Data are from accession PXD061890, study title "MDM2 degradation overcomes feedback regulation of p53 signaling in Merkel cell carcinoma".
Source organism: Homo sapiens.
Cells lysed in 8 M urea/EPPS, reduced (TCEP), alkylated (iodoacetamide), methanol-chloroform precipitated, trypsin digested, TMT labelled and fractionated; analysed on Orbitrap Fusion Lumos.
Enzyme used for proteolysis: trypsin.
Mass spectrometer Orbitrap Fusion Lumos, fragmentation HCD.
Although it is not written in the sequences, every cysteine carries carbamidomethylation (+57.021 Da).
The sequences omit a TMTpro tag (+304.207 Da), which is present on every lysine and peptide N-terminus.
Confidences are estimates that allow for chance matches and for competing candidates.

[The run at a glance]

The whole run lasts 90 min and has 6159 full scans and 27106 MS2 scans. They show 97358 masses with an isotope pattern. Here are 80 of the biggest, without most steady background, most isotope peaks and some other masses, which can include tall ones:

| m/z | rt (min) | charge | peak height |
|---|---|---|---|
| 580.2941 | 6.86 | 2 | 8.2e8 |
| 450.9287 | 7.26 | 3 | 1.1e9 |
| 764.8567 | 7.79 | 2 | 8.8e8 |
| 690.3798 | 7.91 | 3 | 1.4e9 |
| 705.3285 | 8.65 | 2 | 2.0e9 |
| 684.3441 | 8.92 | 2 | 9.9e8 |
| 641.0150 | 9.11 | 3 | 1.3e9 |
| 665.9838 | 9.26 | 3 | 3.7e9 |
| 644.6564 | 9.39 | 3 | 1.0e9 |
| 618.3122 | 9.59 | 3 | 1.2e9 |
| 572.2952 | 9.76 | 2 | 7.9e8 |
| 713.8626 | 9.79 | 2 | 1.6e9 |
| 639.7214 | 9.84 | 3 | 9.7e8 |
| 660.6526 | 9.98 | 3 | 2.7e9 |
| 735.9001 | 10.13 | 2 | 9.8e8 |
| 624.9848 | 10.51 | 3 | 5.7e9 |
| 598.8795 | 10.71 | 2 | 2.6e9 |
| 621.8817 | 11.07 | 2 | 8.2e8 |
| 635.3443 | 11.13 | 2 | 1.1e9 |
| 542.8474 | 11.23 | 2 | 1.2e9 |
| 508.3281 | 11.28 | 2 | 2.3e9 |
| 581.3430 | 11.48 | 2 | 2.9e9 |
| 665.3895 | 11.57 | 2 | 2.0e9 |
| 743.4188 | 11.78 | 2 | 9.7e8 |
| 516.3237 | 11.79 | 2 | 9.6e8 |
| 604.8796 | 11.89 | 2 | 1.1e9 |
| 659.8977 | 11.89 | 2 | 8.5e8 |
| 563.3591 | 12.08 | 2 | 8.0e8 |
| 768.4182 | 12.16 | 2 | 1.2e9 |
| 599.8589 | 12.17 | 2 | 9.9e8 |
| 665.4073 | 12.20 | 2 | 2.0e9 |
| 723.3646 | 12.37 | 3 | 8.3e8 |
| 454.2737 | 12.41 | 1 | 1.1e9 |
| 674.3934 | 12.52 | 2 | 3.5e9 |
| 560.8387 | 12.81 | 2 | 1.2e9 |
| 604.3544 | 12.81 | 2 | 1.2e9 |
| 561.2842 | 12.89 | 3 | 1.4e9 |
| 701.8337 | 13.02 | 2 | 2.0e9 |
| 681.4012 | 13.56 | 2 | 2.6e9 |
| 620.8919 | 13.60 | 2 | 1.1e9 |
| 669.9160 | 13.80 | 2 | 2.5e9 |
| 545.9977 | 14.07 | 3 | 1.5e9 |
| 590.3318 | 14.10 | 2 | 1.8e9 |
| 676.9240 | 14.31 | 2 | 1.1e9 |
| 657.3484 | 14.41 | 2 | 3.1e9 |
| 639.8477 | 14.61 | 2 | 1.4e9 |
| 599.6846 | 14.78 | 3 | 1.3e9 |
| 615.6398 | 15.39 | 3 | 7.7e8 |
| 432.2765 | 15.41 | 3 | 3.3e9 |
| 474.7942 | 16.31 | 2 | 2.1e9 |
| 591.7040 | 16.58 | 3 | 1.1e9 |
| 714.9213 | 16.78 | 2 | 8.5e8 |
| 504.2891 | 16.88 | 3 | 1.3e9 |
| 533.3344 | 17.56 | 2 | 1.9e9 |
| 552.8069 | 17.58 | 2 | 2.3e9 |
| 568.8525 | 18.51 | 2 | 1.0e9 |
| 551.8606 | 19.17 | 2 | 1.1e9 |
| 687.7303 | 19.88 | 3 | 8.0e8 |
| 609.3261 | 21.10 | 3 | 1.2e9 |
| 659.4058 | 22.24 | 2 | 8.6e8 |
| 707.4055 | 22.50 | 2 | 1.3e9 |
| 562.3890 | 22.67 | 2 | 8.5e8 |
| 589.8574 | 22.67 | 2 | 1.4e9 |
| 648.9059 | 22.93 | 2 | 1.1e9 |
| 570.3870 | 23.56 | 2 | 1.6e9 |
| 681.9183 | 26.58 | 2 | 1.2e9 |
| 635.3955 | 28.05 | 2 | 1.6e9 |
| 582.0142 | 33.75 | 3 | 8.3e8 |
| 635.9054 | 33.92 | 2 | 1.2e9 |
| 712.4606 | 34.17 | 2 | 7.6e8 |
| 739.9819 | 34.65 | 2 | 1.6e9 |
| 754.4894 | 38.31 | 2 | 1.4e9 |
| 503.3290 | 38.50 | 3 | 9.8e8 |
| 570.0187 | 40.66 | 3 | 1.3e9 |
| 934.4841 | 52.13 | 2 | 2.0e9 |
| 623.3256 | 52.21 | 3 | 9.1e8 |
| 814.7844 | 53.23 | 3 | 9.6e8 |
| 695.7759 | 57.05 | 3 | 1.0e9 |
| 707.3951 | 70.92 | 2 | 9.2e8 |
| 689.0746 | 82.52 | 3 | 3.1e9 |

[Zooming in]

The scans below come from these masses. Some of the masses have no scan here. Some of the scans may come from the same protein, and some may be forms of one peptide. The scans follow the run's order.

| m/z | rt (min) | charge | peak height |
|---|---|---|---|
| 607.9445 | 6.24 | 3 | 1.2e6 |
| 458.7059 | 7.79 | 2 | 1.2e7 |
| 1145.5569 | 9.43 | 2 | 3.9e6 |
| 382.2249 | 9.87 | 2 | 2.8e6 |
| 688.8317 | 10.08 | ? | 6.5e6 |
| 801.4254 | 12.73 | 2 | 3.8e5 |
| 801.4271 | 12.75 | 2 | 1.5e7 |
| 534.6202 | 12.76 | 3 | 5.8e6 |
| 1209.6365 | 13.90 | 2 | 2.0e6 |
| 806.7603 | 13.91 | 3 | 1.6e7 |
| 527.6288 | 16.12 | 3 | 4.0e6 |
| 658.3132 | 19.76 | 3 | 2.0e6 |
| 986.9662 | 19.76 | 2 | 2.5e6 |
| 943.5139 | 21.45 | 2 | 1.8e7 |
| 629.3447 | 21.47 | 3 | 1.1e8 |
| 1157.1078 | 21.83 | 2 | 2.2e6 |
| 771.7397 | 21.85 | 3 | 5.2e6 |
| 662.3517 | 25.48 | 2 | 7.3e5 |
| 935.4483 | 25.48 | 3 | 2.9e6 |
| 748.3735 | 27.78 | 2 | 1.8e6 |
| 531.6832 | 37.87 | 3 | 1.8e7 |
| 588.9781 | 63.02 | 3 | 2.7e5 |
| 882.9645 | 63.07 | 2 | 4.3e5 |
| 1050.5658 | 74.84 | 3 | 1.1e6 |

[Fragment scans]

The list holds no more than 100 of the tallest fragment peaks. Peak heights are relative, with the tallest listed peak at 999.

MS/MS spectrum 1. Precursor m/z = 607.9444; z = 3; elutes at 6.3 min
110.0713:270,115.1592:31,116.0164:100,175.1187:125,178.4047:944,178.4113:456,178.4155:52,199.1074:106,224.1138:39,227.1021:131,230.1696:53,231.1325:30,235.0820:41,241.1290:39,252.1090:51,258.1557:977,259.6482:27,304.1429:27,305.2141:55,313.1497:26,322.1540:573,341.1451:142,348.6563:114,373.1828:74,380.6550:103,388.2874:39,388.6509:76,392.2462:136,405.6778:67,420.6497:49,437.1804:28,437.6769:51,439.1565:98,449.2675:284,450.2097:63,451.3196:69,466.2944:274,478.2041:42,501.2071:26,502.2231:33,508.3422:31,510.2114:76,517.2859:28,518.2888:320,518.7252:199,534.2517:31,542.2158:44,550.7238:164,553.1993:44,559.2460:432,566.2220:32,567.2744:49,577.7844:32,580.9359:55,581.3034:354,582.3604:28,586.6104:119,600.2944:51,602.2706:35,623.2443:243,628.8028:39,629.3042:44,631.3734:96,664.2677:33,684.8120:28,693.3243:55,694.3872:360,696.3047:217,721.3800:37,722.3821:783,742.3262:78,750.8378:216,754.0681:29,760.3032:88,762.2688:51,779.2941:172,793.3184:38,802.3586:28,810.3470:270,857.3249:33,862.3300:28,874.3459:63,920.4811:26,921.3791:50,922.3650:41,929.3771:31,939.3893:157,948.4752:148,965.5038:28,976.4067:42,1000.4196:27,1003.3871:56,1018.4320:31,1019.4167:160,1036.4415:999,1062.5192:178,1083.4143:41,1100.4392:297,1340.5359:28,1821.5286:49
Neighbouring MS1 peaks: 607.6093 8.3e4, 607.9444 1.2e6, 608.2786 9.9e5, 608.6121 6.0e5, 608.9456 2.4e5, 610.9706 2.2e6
Labelled peaks: y1 (175.1187) | y2 (322.1540) | y3 (437.1804) | y4 (566.2220) | y5 (623.2443) | y6 (760.3032) | y6²⁺ (380.6550) | y7 (874.3459) | y7²⁺ (437.6769) | y8 (1003.3871) | y9 (1100.4392) | y9²⁺ (550.7238) | b1 (392.2462) | b2 (449.2675) | b4 (722.3821) | b6 (948.4752) | b7 (1062.5192) | b8²⁺ (600.2944) | b9²⁺ (628.8028) | b10²⁺ (693.3243) | b11²⁺ (750.8378) | y2-CH4SO (258.1557) | y2-H2O (304.1429) | y3-CH4SO (373.1828) | y4-CH4SO (502.2231) | y5-CH4SO (559.2460) | y6-CH4SO (696.3047) | y6-CH4SO²⁺ (348.6563) | y7-CH4SO (810.3470) | y7-NH3 (857.3249) | y7-CH4SO²⁺ (405.6778) | y8-CH4SO (939.3893) | y9-CH4SO (1036.4415) | y9-NH3 (1083.4143) | y9-CH4SO²⁺ (518.7252) | y9-NH3²⁺ (542.2158) | b10-NH3²⁺ (684.8120) | b11-NH3²⁺ (742.3262) | a3 (581.3034) | a4 (694.3872) | a6 (920.4811) | precursor-CH4SO³⁺ (586.6104) | precursor-NH3³⁺ (602.2706) | PEN internal (341.1451) | HGED internal (439.1565) | PENH internal (478.2041) | PENHGE internal (664.2677) | imm. H (110.0713) | intact tag (305.2141) | b9²⁺ isotope (629.3042)
Peptide: SGCIPENHGEDM[Oxidation]R
Confidence: 99%
From: Pseudouridylate synthase 1 homolog (PUS1, Q9Y606)

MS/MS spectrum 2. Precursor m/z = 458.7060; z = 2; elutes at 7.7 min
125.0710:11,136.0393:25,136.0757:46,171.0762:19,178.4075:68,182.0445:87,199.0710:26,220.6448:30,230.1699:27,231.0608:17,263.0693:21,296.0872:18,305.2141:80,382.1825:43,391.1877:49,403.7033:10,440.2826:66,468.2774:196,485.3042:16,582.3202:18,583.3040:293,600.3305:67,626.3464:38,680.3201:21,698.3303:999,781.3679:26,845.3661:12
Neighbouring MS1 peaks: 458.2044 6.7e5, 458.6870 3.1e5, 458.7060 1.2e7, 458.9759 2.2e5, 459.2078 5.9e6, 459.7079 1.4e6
Labelled peaks: none
Peptide: no confident match

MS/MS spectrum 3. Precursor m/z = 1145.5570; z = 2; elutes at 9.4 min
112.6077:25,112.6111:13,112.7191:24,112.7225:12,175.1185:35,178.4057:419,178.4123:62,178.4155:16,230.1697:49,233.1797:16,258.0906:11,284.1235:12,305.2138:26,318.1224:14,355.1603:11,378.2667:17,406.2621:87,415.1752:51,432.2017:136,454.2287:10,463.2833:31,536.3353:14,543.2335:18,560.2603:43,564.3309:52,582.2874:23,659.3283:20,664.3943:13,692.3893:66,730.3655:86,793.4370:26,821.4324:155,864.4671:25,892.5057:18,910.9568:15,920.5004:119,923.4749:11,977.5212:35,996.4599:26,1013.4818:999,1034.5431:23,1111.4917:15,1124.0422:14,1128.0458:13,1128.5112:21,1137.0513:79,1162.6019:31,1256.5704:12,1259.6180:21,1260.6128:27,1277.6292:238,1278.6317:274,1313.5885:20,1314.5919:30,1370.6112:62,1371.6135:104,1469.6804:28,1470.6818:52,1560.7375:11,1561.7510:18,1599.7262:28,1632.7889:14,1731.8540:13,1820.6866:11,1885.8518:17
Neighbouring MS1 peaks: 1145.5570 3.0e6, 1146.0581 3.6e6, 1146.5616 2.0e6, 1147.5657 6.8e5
Labelled peaks: y1 (175.1185) | y3 (432.2017) | y4 (560.2603) | y5 (659.3283) | y6 (730.3655) | y9 (1013.4818) | y10 (1128.5112) | y11 (1256.5704) | y12 (1313.5885) | y13 (1370.6112) | y14 (1469.6804) | b1 (406.2621) | b2 (463.2833) | b3 (564.3309) | b4 (692.3893) | b5 (821.4324) | b6 (920.5004) | b7 (977.5212) | b8 (1034.5431) | b9 (1162.6019) | b10 (1277.6292) | b13 (1560.7375) | y2-NH3 (318.1224) | y3-NH3 (415.1752) | y4-NH3 (543.2335) | y9-NH3 (996.4599) | y10-NH3 (1111.4917) | b10-H2O (1259.6180) | b10-NH3 (1260.6128) | a1 (378.2667) | a3 (536.3353) | a4 (664.3943) | a5 (793.4370) | a6 (892.5057) | precursor-NH3²⁺ (1137.0513) | PC internal (258.0906) | PGE internal (284.1235) | PGEA internal (355.1603) | PGEAV internal (454.2287) | PGEAVQ internal (582.2874) | intact tag (305.2138) | b10 isotope (1278.6317) | y12 isotope (1314.5919) | y13 isotope (1371.6135) | b13 isotope (1561.7510)
Peptide: TGTQEVGGQDPGEAVQPCR
Confidence: 99%
From: Opioid growth factor receptor (OGFR, Q9NZT2)

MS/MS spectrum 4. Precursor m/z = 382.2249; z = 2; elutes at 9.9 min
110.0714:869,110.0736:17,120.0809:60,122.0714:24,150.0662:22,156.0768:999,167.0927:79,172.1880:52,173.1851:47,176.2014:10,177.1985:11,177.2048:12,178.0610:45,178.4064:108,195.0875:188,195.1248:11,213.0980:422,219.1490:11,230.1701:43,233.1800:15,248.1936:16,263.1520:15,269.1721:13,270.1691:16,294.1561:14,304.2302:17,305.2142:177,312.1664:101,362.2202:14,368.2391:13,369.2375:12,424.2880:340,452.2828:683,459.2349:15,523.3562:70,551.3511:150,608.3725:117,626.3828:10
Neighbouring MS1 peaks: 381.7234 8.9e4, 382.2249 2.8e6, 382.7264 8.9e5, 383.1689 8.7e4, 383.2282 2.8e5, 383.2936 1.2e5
Labelled peaks: none
Peptide: not identified

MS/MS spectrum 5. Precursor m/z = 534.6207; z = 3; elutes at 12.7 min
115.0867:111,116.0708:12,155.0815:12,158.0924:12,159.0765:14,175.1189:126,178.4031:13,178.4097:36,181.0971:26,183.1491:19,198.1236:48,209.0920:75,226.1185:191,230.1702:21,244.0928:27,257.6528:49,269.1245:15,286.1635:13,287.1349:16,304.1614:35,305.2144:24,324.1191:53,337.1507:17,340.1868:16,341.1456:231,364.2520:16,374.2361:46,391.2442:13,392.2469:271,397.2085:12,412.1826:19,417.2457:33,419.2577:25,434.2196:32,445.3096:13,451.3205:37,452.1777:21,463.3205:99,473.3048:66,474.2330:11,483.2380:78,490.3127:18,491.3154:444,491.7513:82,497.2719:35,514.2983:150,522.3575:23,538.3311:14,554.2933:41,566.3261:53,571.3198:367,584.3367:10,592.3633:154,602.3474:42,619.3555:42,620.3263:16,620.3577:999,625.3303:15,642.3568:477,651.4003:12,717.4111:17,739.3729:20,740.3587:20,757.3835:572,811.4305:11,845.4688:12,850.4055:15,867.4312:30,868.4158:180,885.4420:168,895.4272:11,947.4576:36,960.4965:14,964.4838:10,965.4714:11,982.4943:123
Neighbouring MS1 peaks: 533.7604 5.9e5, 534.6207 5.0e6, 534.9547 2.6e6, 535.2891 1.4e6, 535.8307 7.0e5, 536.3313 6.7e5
Labelled peaks: y1 (175.1189) | y2 (304.1614) | y3 (417.2457) | y4 (514.2983) | y4²⁺ (257.6528) | y5 (571.3198) | y5²⁺ (286.1635) | y6 (642.3568) | y7 (757.3835) | y8 (885.4420) | y9 (982.4943) | y9²⁺ (491.7513) | b1 (392.2469) | b2 (491.3154) | b3 (620.3577) | b4 (717.4111) | b5 (845.4688) | b6 (960.4965) | y1-NH3 (158.0924) | y2-NH3 (287.1349) | y4-NH3 (497.2719) | y5-NH3 (554.2933) | y6-NH3 (625.3303) | y7-H2O (739.3729) | y7-NH3 (740.3587) | y8-H2O (867.4312) | y8-NH3 (868.4158) | y8-H2O²⁺ (434.2196) | y9-H2O (964.4838) | y9-NH3 (965.4714) | y9-NH3²⁺ (483.2380) | b2-H2O (473.3048) | b3-H2O (602.3474) | a1 (364.2520) | a2 (463.3205) | a3 (592.3633) | GP internal (155.0815) | PQ-CO internal (198.1236) | PQ internal (226.1185) | QD internal (244.0928) | PLE internal (340.1868) | PQD internal (341.1456) | GPLE internal (397.2085) | PQDA internal (412.1826) | intact tag (305.2144)
Peptide: SVEPQDAGPLER
Confidence: 99%
From: Opioid growth factor receptor (OGFR, Q9NZT2)

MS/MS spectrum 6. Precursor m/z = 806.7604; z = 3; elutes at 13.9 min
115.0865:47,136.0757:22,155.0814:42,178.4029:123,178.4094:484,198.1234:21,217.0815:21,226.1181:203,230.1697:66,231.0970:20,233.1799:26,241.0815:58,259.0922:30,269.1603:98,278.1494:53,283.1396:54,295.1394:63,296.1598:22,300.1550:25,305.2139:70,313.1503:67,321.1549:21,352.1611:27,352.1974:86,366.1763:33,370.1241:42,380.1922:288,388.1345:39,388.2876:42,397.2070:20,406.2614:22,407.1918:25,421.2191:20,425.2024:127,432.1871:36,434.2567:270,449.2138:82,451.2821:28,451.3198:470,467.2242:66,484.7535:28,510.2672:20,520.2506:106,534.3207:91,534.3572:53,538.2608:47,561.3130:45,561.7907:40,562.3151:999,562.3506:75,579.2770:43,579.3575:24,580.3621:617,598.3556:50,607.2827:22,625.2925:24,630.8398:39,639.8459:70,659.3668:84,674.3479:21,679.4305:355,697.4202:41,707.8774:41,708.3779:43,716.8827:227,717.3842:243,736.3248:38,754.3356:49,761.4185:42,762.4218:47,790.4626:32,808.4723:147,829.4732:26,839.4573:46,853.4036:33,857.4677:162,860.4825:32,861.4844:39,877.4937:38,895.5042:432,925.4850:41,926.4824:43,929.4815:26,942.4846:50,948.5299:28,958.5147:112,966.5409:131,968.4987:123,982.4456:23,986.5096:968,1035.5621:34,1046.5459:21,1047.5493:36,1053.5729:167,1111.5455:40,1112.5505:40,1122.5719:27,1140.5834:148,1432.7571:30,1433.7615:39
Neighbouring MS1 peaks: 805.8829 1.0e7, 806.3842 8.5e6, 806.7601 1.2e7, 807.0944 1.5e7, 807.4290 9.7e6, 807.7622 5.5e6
Labelled peaks: y1 (451.3198) | y2 (580.3621) | y3 (679.4305) | y4 (808.4723) | y5 (895.5042) | y6 (966.5409) | y7 (1053.5729) | y9²⁺ (639.8459) | y11 (1432.7571) | y11²⁺ (716.8827) | b1 (434.2567) | b2 (562.3151) | b3 (659.3668) | b5 (857.4677) | b6 (986.5096) | b8 (1140.5834) | y2-H2O (562.3506) | y4-H2O (790.4626) | y5-H2O (877.4937) | y6-H2O (948.5299) | y7-H2O (1035.5621) | y9-H2O²⁺ (630.8398) | y11-H2O²⁺ (707.8774) | b5-H2O (839.4573) | b6-H2O (968.4987) | b8-H2O (1122.5719) | a1 (406.2614) | a2 (534.3207) | a5 (829.4732) | a6 (958.5147) | PG internal (155.0814) | QP-CO internal (198.1234) | SE internal (217.0815) | QP internal (226.1181) | TE internal (231.0970) | PPT-H2O internal (278.1494) | GPQ internal (283.1396) | PQS-H2O internal (295.1394) | PPT internal (296.1598) | PQS internal (313.1503) | PGPQ internal (380.1922) | PPTE internal (425.2024) | PGPQS internal (467.2242) | PGPQSA internal (538.2608) | PPTEPG internal (579.2770) | intact tag (305.2139) | y11-H2O²⁺ isotope (708.3779) | y11²⁺ isotope (717.3842) | y11 isotope (1433.7615)
Peptide: EQPPTEPGPQSASEVEK
Confidence: 99%
From: Opioid growth factor receptor (OGFR, Q9NZT2)

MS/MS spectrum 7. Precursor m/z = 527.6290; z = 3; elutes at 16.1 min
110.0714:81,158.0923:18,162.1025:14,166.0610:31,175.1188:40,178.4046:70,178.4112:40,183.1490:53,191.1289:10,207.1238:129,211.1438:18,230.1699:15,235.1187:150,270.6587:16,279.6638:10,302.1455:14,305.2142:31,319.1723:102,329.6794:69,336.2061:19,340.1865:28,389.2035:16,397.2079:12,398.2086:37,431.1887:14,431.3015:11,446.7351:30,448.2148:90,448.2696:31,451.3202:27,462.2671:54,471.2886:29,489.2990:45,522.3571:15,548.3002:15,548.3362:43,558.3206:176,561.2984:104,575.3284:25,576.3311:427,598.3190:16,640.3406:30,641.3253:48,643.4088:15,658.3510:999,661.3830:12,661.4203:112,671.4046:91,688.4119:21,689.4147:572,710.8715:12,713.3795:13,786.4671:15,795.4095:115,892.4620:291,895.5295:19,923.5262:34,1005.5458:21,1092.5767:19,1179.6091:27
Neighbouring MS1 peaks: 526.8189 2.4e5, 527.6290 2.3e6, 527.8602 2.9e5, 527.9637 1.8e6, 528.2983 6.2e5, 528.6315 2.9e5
Labelled peaks: y1 (175.1188) | y3 (319.1723) | y4 (448.2148) | y5 (561.2984) | y6 (658.3510) | y6²⁺ (329.6794) | y7 (795.4095) | y7²⁺ (398.2086) | y8 (892.4620) | y8²⁺ (446.7351) | y9 (1005.5458) | y10 (1092.5767) | y11 (1179.6091) | b2 (489.2990) | b3 (576.3311) | b4 (689.4147) | b5 (786.4671) | b6 (923.5262) | b6²⁺ (462.2671) | y1-NH3 (158.0923) | y3-NH3 (302.1455) | y4-NH3 (431.1887) | y6-H2O (640.3406) | y6-NH3 (641.3253) | y7-H2O²⁺ (389.2035) | b2-H2O (471.2886) | b3-H2O (558.3206) | b4-H2O (671.4046) | a3 (548.3362) | a4 (661.4203) | a6 (895.5295) | LP-CO internal (183.1490) | PH-CO internal (207.1238) | LP internal (211.1438) | PH internal (235.1187) | PLE internal (340.1865) | PLEG internal (397.2079) | imm. H (110.0714) | intact tag (305.2142)
Peptide: PSSLPHPLEGSR
Confidence: 99%
From: Opioid growth factor receptor (OGFR, Q9NZT2)

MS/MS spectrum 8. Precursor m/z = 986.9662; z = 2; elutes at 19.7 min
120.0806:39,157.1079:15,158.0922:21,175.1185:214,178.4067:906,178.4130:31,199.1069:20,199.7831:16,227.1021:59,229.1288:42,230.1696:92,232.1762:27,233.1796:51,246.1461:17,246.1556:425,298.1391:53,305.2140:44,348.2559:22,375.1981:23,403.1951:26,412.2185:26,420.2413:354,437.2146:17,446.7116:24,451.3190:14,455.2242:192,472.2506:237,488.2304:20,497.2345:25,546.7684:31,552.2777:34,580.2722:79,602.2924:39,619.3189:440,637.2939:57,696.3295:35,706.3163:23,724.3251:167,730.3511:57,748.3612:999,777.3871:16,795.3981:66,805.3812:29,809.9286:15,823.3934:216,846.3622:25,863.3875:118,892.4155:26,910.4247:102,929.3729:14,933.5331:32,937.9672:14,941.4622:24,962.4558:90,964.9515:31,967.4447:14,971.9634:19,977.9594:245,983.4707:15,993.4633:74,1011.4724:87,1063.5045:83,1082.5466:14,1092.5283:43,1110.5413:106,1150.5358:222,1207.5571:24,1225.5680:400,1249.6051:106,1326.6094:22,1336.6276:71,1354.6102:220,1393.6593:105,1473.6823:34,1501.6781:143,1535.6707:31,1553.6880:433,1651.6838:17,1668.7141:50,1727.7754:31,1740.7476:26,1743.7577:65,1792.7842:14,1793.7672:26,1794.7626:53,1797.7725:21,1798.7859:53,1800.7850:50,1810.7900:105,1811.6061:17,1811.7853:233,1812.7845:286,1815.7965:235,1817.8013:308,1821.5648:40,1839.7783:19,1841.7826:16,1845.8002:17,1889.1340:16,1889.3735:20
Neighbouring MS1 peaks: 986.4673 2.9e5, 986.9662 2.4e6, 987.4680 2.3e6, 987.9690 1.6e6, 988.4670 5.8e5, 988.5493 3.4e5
Labelled peaks: y1 (175.1185) | y2 (246.1556) | y3 (375.1981) | y4 (472.2506) | y5 (619.3189) | y6 (748.3612) | y7 (863.3875) | y8 (962.4558) | y9 (1063.5045) | y10 (1150.5358) | y11 (1249.6051) | y12 (1336.6276) | y13 (1393.6593) | y14 (1553.6880) | b1 (420.2413) | b2 (580.2722) | b3 (637.2939) | b4 (724.3251) | b5 (823.3934) | b6 (910.4247) | b7 (1011.4724) | b8 (1110.5413) | b9 (1225.5680) | b10 (1354.6102) | b11 (1501.6781) | b13 (1727.7754) | y1-H2O (157.1079) | y1-NH3 (158.0922) | y2-NH3 (229.1288) | y4-NH3 (455.2242) | y5-NH3 (602.2924) | y6-H2O (730.3511) | y7-NH3 (846.3622) | y14-H2O (1535.6707) | b4-H2O (706.3163) | b5-H2O (805.3812) | b6-H2O (892.4155) | b7-H2O (993.4633) | b8-H2O (1092.5283) | b9-H2O (1207.5571) | a2 (552.2777) | a4 (696.3295) | a5 (795.3981) | a7 (983.4707) | a8 (1082.5466) | a10 (1326.6094) | a11 (1473.6823) | precursor-H2O²⁺ (977.9594) | PE-CO internal (199.1069) | PE internal (227.1021) | PEA internal (298.1391) | imm. F (120.0806) | intact tag (305.2140)
Peptide: DCGSVSTVDEFPEAR
Confidence: 99%
From: OTU domain-containing protein 4 (OTUD4, Q01804)

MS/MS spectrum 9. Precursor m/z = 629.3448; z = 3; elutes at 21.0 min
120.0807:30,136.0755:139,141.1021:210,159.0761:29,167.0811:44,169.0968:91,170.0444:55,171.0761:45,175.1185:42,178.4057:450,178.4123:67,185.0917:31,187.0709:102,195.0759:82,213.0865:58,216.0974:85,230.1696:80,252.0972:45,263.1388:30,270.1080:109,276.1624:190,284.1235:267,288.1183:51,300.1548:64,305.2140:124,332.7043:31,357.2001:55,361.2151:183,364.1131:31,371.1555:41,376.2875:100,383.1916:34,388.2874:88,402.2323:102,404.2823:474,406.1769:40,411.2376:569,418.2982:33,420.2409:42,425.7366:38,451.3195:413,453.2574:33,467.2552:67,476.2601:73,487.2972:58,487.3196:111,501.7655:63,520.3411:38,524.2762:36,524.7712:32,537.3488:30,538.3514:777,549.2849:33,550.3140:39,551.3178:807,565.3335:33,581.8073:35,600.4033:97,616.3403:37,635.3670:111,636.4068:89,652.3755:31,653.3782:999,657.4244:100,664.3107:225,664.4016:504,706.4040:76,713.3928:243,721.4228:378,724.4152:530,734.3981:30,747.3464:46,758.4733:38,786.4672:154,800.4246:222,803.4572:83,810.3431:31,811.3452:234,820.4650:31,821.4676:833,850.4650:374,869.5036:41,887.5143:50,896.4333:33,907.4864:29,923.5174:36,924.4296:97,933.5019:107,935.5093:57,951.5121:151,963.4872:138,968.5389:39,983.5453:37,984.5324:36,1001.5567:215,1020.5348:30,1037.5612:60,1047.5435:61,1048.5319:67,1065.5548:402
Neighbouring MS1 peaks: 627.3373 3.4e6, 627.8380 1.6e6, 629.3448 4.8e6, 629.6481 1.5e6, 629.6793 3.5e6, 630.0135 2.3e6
Labelled peaks: y1 (451.3195) | y2 (538.3514) | y3 (653.3782) | y4 (724.4152) | y5 (821.4676) | y5²⁺ (411.2376) | y6 (935.5093) | b1 (404.2823) | b2 (551.3178) | b3 (664.4016) | b4 (721.4228) | b5 (850.4650) | b6 (951.5121) | b7 (1065.5548) | y2-H2O (520.3411) | y3-H2O (635.3670) | y4-H2O (706.4040) | y5-H2O (803.4572) | y5-H2O²⁺ (402.2323) | b2-CH4SO (487.3196) | b3-CH4SO (600.4033) | b4-CH4SO (657.4244) | b5-CH4SO (786.4672) | b6-CH4SO (887.5143) | b6-H2O (933.5019) | b7-CH4SO (1001.5567) | b7-H2O (1047.5435) | b7-NH3 (1048.5319) | a1 (376.2875) | a3 (636.4068) | a6 (923.5174) | a7 (1037.5612) | PA-CO internal (141.1021) | GE-CO internal (159.0761) | PA internal (169.0968) | GE internal (187.0709) | TN internal (216.0974) | GET-H2O internal (270.1080) | PAD internal (284.1235) | GET internal (288.1183) | LGE internal (300.1548) | PADS internal (371.1555) | intact tag (305.2140)
Peptide: VM[Oxidation]LGETNPADSK
Confidence: 99%
From: Nucleoside diphosphate kinase A (NME1, P15531) (or a close relative)

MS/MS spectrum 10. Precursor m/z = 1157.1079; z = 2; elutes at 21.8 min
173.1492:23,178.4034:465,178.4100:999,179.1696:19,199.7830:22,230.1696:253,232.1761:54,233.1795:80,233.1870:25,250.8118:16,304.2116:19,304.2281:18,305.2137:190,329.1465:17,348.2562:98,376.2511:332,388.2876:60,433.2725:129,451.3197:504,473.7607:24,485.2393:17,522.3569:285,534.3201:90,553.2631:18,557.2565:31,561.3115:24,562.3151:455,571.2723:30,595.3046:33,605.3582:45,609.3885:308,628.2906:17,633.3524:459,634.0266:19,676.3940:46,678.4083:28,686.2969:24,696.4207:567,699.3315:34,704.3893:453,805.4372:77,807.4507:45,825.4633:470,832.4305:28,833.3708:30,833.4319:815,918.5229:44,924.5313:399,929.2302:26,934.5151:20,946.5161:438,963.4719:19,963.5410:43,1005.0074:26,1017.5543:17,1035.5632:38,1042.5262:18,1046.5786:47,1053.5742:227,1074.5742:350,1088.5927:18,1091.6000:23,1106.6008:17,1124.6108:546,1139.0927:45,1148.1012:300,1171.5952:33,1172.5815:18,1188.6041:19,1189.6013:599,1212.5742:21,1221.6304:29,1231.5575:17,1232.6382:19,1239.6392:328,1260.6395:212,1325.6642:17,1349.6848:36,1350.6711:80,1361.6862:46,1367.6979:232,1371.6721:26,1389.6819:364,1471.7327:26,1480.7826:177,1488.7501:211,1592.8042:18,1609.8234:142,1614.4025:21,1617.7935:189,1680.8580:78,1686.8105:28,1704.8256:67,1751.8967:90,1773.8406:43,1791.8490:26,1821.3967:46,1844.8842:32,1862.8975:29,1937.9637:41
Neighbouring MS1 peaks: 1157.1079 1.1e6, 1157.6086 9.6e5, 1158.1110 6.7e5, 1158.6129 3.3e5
Labelled peaks: y1 (451.3197) | y2 (522.3569) | y3 (609.3885) | y4 (696.4207) | y5 (825.4633) | y6 (924.5313) | y7 (1053.5742) | y8 (1124.6108) | y9 (1239.6392) | y10 (1367.6979) | y11 (1480.7826) | y12 (1609.8234) | y13 (1680.8580) | y14 (1751.8967) | y16 (1937.9637) | b1 (376.2511) | b2 (433.2725) | b3 (562.3151) | b4 (633.3524) | b5 (704.3893) | b6 (833.4319) | b7 (946.5161) | b8 (1074.5742) | b9 (1189.6013) | b10 (1260.6395) | b11 (1389.6819) | b12 (1488.7501) | b13 (1617.7935) | b14 (1704.8256) | b15 (1791.8490) | b16 (1862.8975) | y4-H2O (678.4083) | y5-H2O (807.4507) | y7-H2O (1035.5632) | y8-H2O (1106.6008) | y9-H2O (1221.6304) | y10-H2O (1349.6848) | y10-NH3 (1350.6711) | y12-NH3 (1592.8042) | b9-H2O (1171.5952) | b9-NH3 (1172.5815) | b11-H2O (1371.6721) | b12-NH3 (1471.7327) | b14-H2O (1686.8105) | b15-H2O (1773.8406) | b16-H2O (1844.8842) | a1 (348.2562) | a3 (534.3201) | a4 (605.3582) | a5 (676.3940) | a6 (805.4372) | a7 (918.5229) | a8 (1046.5786) | a10 (1232.6382) | a11 (1361.6862) | precursor-H2O²⁺ (1148.1012) | GEAA internal (329.1465) | intact tag (305.2137)
Peptide: AGEAAELQDAEVESSAK
Confidence: 99%
From: Opioid growth factor receptor (OGFR, Q9NZT2)

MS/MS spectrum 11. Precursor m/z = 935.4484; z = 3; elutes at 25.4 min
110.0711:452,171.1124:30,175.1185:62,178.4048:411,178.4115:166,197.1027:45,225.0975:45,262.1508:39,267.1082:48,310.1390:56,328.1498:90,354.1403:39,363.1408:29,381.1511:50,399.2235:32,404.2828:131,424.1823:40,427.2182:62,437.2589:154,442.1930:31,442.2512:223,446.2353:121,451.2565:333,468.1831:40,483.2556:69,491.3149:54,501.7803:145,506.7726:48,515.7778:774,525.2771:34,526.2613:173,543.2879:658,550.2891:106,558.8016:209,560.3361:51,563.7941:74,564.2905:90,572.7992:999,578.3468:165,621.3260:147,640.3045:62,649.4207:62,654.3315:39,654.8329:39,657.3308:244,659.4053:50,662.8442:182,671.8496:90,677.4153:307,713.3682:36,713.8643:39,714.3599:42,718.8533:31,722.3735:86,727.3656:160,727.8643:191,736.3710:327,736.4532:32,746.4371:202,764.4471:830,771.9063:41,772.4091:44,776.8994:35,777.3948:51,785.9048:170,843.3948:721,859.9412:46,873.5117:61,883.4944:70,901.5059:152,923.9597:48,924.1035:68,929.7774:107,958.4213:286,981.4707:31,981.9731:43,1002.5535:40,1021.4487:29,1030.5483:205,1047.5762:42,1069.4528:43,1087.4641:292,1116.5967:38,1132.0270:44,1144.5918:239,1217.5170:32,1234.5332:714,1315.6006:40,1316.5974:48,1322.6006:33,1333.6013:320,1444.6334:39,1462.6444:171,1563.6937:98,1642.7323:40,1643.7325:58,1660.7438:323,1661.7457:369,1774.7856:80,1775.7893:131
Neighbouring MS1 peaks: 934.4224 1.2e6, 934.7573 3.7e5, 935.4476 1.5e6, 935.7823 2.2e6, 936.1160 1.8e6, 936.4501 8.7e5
Labelled peaks: y1 (175.1185) | y2 (262.1508) | y4 (446.2353) | y5 (543.2879) | y6 (657.3308) | y8 (843.3948) | y9 (958.4213) | y10 (1087.4641) | y11 (1234.5332) | y12 (1333.6013) | y13 (1462.6444) | y14 (1563.6937) | y15 (1660.7438) | y16 (1774.7856) | b1 (404.2828) | b2 (491.3149) | b3 (578.3468) | b4 (677.4153) | b5 (764.4471) | b6 (901.5059) | b6²⁺ (451.2565) | b7 (1030.5483) | b7²⁺ (515.7778) | b8 (1144.5918) | b8²⁺ (572.7992) | b9²⁺ (621.3260) | b10²⁺ (671.8496) | b11²⁺ (736.3710) | b12²⁺ (785.9048) | b14²⁺ (923.9597) | b15²⁺ (981.4707) | b22²⁺ (1315.6006) | y5-H2O (525.2771) | y5-NH3 (526.2613) | y6-NH3 (640.3045) | y10-H2O (1069.4528) | y11-NH3 (1217.5170) | y13-H2O (1444.6334) | y15-H2O (1642.7323) | b3-H2O (560.3361) | b4-H2O (659.4053) | b5-H2O (746.4371) | b6-H2O (883.4944) | b6-H2O²⁺ (442.2512) | b7-H2O²⁺ (506.7726) | b8-H2O²⁺ (563.7941) | b8-NH3²⁺ (564.2905) | b10-H2O²⁺ (662.8442) | b11-H2O²⁺ (727.3656) | b11-NH3²⁺ (727.8643) | b12-H2O²⁺ (776.8994) | b12-NH3²⁺ (777.3948) | a4 (649.4207) | a5 (736.4532) | a6 (873.5117) | a7 (1002.5535) | a8 (1116.5967) | precursor-NH3³⁺ (929.7774) | SH-CO internal (197.1027) | SH internal (225.0975) | HE internal (267.1082) | PTE-H2O internal (310.1390) | PTE internal (328.1498) | SHE internal (354.1403) | HEN-H2O internal (363.1408) | HEN internal (381.1511) | PTEV internal (427.2182) | ENPT internal (442.1930) | SHEN internal (468.1831) | imm. H (110.0711) | b15²⁺ isotope (981.9731) | y15-H2O isotope (1643.7325) | y15 isotope (1661.7457) | y16 isotope (1775.7893)
Peptide: VSSVSHENPTEVFEDGENPPSSR
Confidence: 99%
From: Protein DOP1A (DOP1A, Q5JWR5)

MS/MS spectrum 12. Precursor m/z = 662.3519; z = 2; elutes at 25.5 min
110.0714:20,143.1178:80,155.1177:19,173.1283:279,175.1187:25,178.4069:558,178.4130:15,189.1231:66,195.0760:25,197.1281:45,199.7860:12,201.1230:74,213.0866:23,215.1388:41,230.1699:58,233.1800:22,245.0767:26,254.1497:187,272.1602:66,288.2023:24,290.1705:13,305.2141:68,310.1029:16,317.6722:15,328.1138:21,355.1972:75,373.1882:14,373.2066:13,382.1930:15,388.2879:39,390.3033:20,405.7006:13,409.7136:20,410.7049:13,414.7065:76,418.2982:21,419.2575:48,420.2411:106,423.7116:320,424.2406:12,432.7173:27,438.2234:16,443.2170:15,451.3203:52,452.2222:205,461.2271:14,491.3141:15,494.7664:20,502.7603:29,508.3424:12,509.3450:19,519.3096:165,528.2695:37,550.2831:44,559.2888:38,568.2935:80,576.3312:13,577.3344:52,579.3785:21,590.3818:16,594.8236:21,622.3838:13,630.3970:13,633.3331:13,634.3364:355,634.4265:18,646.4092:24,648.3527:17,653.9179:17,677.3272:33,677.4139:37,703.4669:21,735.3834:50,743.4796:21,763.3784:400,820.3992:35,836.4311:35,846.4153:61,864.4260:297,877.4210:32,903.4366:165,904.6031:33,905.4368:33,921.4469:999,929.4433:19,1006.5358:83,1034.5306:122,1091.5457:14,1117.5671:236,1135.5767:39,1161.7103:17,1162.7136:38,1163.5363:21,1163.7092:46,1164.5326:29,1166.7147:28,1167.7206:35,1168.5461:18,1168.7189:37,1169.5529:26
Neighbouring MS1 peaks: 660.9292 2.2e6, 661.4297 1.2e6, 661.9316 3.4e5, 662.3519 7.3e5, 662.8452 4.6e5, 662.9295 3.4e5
Labelled peaks: y2 (189.1231) | y3 (290.1705) | b1 (420.2411) | b2 (519.3096) | b3 (634.3364) | b4 (763.3784) | b5 (864.4260) | b6 (921.4469) | b7 (1034.5306) | b8 (1135.5767) | y3-H2O (272.1602) | b5-H2O (846.4153) | b6-H2O (903.4366) | b8-H2O (1117.5671) | a2 (491.3141) | a4 (735.3834) | a5 (836.4311) | a7 (1006.5358) | TV-CO internal (173.1283) | IT-H2O internal (197.1281) | TV internal (201.1230) | IT internal (215.1388) | DE internal (245.0767) | TGIT internal (373.2066) | intact tag (305.2141)
Peptide: DVDETGITVA
Confidence: 99%
From: Zinc finger CCCH domain-containing protein 15 (ZC3H15, Q8WU90)

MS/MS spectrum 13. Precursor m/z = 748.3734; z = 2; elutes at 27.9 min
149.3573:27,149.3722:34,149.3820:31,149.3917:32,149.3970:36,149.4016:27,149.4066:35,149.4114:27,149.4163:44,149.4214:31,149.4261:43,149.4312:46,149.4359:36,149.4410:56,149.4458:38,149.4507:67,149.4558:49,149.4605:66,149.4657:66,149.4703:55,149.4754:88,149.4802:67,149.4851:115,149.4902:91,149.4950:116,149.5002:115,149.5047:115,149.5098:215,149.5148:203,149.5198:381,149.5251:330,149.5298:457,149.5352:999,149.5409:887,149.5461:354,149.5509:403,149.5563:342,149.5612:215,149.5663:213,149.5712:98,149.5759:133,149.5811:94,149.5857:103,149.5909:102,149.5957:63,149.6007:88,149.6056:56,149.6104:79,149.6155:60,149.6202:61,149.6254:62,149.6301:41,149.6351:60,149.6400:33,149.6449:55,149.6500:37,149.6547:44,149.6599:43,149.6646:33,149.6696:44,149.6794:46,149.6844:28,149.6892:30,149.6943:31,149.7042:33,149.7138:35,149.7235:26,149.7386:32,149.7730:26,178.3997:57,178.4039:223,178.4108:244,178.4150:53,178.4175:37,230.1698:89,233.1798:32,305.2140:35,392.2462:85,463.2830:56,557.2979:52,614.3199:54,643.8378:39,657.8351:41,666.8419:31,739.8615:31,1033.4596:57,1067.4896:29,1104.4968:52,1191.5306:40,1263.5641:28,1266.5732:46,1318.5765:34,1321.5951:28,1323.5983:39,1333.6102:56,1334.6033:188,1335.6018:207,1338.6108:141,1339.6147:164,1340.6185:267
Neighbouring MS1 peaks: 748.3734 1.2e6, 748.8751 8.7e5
Labelled peaks: none
Peptide: none found

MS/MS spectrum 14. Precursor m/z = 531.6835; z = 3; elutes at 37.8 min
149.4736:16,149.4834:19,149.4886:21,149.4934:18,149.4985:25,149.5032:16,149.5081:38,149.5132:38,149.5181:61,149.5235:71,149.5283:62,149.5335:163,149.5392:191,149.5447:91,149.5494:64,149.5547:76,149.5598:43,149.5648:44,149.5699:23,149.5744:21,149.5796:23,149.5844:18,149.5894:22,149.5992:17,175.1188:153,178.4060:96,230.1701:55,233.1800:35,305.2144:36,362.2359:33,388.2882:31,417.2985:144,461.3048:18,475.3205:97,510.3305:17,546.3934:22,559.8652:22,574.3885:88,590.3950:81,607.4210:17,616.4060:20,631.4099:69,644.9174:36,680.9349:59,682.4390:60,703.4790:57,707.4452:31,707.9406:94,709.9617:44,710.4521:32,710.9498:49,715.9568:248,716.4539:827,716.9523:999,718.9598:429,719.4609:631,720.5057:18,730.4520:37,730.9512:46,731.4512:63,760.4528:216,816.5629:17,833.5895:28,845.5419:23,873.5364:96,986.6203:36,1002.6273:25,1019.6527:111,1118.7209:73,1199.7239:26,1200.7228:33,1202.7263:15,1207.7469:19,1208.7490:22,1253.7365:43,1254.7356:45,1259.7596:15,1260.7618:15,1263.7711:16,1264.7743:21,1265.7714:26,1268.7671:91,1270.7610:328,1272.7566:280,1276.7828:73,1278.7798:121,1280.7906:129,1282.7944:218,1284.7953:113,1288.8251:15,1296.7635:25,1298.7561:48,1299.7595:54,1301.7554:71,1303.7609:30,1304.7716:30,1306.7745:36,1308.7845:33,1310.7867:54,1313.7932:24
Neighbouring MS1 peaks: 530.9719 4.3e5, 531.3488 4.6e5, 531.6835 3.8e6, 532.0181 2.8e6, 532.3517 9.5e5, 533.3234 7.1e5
Labelled peaks: y1 (175.1188) | y2 (607.4210) | y3 (720.5057) | y4 (833.5895) | y4²⁺ (417.2985) | y6 (1019.6527) | y6²⁺ (510.3305) | y7 (1118.7209) | y7²⁺ (559.8652) | y8²⁺ (616.4060) | b1 (362.2359) | b2 (475.3205) | b3 (574.3885) | b4 (631.4099) | b5 (760.4528) | b6 (873.5364) | b7 (986.6203) | b8²⁺ (709.9617) | y2-NH3 (590.3950) | y3-NH3 (703.4790) | y4-NH3 (816.5629) | y6-NH3 (1002.6273) | a3 (546.3934) | a6 (845.5419) | intact tag (305.2144)
Peptide: GLVGEIIKR
Confidence: 99%
From: Nucleoside diphosphate kinase A (NME1, P15531) (or a close relative)

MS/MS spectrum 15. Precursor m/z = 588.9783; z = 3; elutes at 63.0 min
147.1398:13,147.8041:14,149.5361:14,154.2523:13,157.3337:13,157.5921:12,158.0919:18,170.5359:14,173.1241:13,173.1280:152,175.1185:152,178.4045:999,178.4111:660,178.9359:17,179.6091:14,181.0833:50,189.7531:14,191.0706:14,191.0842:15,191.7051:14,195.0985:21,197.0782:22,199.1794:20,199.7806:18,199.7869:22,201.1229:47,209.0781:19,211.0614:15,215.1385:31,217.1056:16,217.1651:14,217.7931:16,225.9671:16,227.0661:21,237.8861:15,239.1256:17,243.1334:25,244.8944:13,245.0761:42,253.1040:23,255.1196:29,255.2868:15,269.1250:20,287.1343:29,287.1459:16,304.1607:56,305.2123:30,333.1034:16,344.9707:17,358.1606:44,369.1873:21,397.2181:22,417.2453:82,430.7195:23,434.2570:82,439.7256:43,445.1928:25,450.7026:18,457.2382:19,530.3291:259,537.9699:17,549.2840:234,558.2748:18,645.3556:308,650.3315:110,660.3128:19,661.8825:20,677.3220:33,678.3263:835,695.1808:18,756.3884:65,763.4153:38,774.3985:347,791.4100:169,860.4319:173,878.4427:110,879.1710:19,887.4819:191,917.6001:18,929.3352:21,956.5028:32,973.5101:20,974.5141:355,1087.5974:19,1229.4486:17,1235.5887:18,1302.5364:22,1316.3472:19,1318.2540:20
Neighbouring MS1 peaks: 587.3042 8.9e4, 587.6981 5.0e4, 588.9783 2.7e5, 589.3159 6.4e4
Labelled peaks: y1 (175.1185) | y2 (304.1607) | y3 (417.2453) | y4 (530.3291) | y5 (645.3556) | y6 (774.3985) | y7 (887.4819) | y8 (974.5141) | y9 (1087.5974) | b1 (434.2570) | b2 (549.2840) | b3 (678.3263) | b4 (791.4100) | b5 (878.4427) | b8 (1235.5887) | y1-NH3 (158.0919) | y2-NH3 (287.1343) | y6-H2O (756.3884) | y8-H2O (956.5028) | b3-H2O (660.3128) | b5-H2O (860.4319) | b6-H2O (973.5101) | a3 (650.3315) | a4 (763.4153) | IS-CO internal (173.1280) | IS internal (201.1229) | EI-CO internal (215.1385) | DE-H2O internal (227.0661) | EI internal (243.1334) | DE internal (245.0761) | DEI internal (358.1606) | DEIS internal (445.1928) | intact tag (305.2123)
Peptide: EDEISLEDLIER
Confidence: 99%
From: Zinc finger CCCH domain-containing protein 15 (ZC3H15, Q8WU90)

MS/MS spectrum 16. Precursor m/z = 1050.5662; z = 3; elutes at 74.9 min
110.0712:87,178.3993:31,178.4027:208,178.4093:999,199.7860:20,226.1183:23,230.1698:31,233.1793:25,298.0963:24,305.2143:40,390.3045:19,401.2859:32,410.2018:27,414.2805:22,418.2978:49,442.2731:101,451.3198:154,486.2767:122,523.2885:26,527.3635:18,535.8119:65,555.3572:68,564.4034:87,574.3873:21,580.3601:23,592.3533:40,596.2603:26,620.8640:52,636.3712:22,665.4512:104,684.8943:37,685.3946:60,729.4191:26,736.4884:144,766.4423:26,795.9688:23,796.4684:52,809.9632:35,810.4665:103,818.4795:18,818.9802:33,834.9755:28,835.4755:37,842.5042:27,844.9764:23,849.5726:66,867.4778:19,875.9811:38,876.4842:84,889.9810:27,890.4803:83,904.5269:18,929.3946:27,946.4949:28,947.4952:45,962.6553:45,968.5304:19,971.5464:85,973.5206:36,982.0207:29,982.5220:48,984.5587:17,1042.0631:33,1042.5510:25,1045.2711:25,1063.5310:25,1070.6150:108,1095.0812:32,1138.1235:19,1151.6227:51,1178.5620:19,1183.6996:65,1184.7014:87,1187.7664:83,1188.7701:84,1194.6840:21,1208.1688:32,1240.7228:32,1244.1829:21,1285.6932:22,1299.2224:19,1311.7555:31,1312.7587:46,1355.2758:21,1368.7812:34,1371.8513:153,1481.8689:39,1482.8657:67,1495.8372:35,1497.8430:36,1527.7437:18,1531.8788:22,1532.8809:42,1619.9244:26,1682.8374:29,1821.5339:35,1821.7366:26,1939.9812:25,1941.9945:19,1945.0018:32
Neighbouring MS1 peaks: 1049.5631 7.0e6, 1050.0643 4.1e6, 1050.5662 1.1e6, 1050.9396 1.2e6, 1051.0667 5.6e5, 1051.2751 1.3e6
Labelled peaks: none
Peptide: unidentified

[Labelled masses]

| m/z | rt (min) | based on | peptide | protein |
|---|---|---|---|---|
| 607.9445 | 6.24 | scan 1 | SGCIPENHGEDM[Oxidation]R | PUS1 |
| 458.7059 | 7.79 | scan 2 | unlabelled | - |
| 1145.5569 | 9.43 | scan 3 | TGTQEVGGQDPGEAVQPCR | OGFR |
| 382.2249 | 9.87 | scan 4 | unlabelled | - |
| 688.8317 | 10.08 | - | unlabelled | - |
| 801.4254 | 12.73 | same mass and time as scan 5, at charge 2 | SVEPQDAGPLER | OGFR |
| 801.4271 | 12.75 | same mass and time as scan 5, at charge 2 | SVEPQDAGPLER | OGFR |
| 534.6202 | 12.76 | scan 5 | SVEPQDAGPLER | OGFR |
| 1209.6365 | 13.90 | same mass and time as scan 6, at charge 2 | EQPPTEPGPQSASEVEK | OGFR |
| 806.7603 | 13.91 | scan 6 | EQPPTEPGPQSASEVEK | OGFR |
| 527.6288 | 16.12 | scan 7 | PSSLPHPLEGSR | OGFR |
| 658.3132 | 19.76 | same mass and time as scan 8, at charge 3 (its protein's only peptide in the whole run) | DCGSVSTVDEFPEAR | OTUD4 (rests on one peptide) |
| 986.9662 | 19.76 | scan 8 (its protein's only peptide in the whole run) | DCGSVSTVDEFPEAR | OTUD4 (rests on one peptide) |
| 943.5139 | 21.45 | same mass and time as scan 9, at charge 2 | VM[Oxidation]LGETNPADSK | NME1 (or a close relative) |
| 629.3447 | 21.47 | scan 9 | VM[Oxidation]LGETNPADSK | NME1 (or a close relative) |
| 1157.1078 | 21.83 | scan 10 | AGEAAELQDAEVESSAK | OGFR |
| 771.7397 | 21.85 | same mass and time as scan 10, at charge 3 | AGEAAELQDAEVESSAK | OGFR |
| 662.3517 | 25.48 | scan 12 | DVDETGITVA | ZC3H15 |
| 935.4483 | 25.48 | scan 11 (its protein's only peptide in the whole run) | VSSVSHENPTEVFEDGENPPSSR | DOP1A (rests on one peptide) |
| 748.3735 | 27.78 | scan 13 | unlabelled | - |
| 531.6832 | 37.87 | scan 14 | GLVGEIIKR | NME1 (or a close relative) |
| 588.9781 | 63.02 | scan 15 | EDEISLEDLIER | ZC3H15 |
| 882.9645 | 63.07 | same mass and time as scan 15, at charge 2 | EDEISLEDLIER | ZC3H15 |
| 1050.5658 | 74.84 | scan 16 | unlabelled | - |

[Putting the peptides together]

- Scans 3, 5, 6, 7 and 10: 5 peptides of Opioid growth factor receptor (OGFR, Q9NZT2). These scans cover residues 297-308, 349-360, 393-409, 426-444 and 657-673 of its 677 residues.
- Scans 9 and 14: 2 peptides of Nucleoside diphosphate kinase A (NME1, P15531). These scans cover residues 19-27 and 89-100 of its 152 residues. Each could also come from a close relative.
- Scans 12 and 15: 2 peptides of Zinc finger CCCH domain-containing protein 15 (ZC3H15, Q8WU90). These scans cover residues 227-238 and 341-350 of its 426 residues.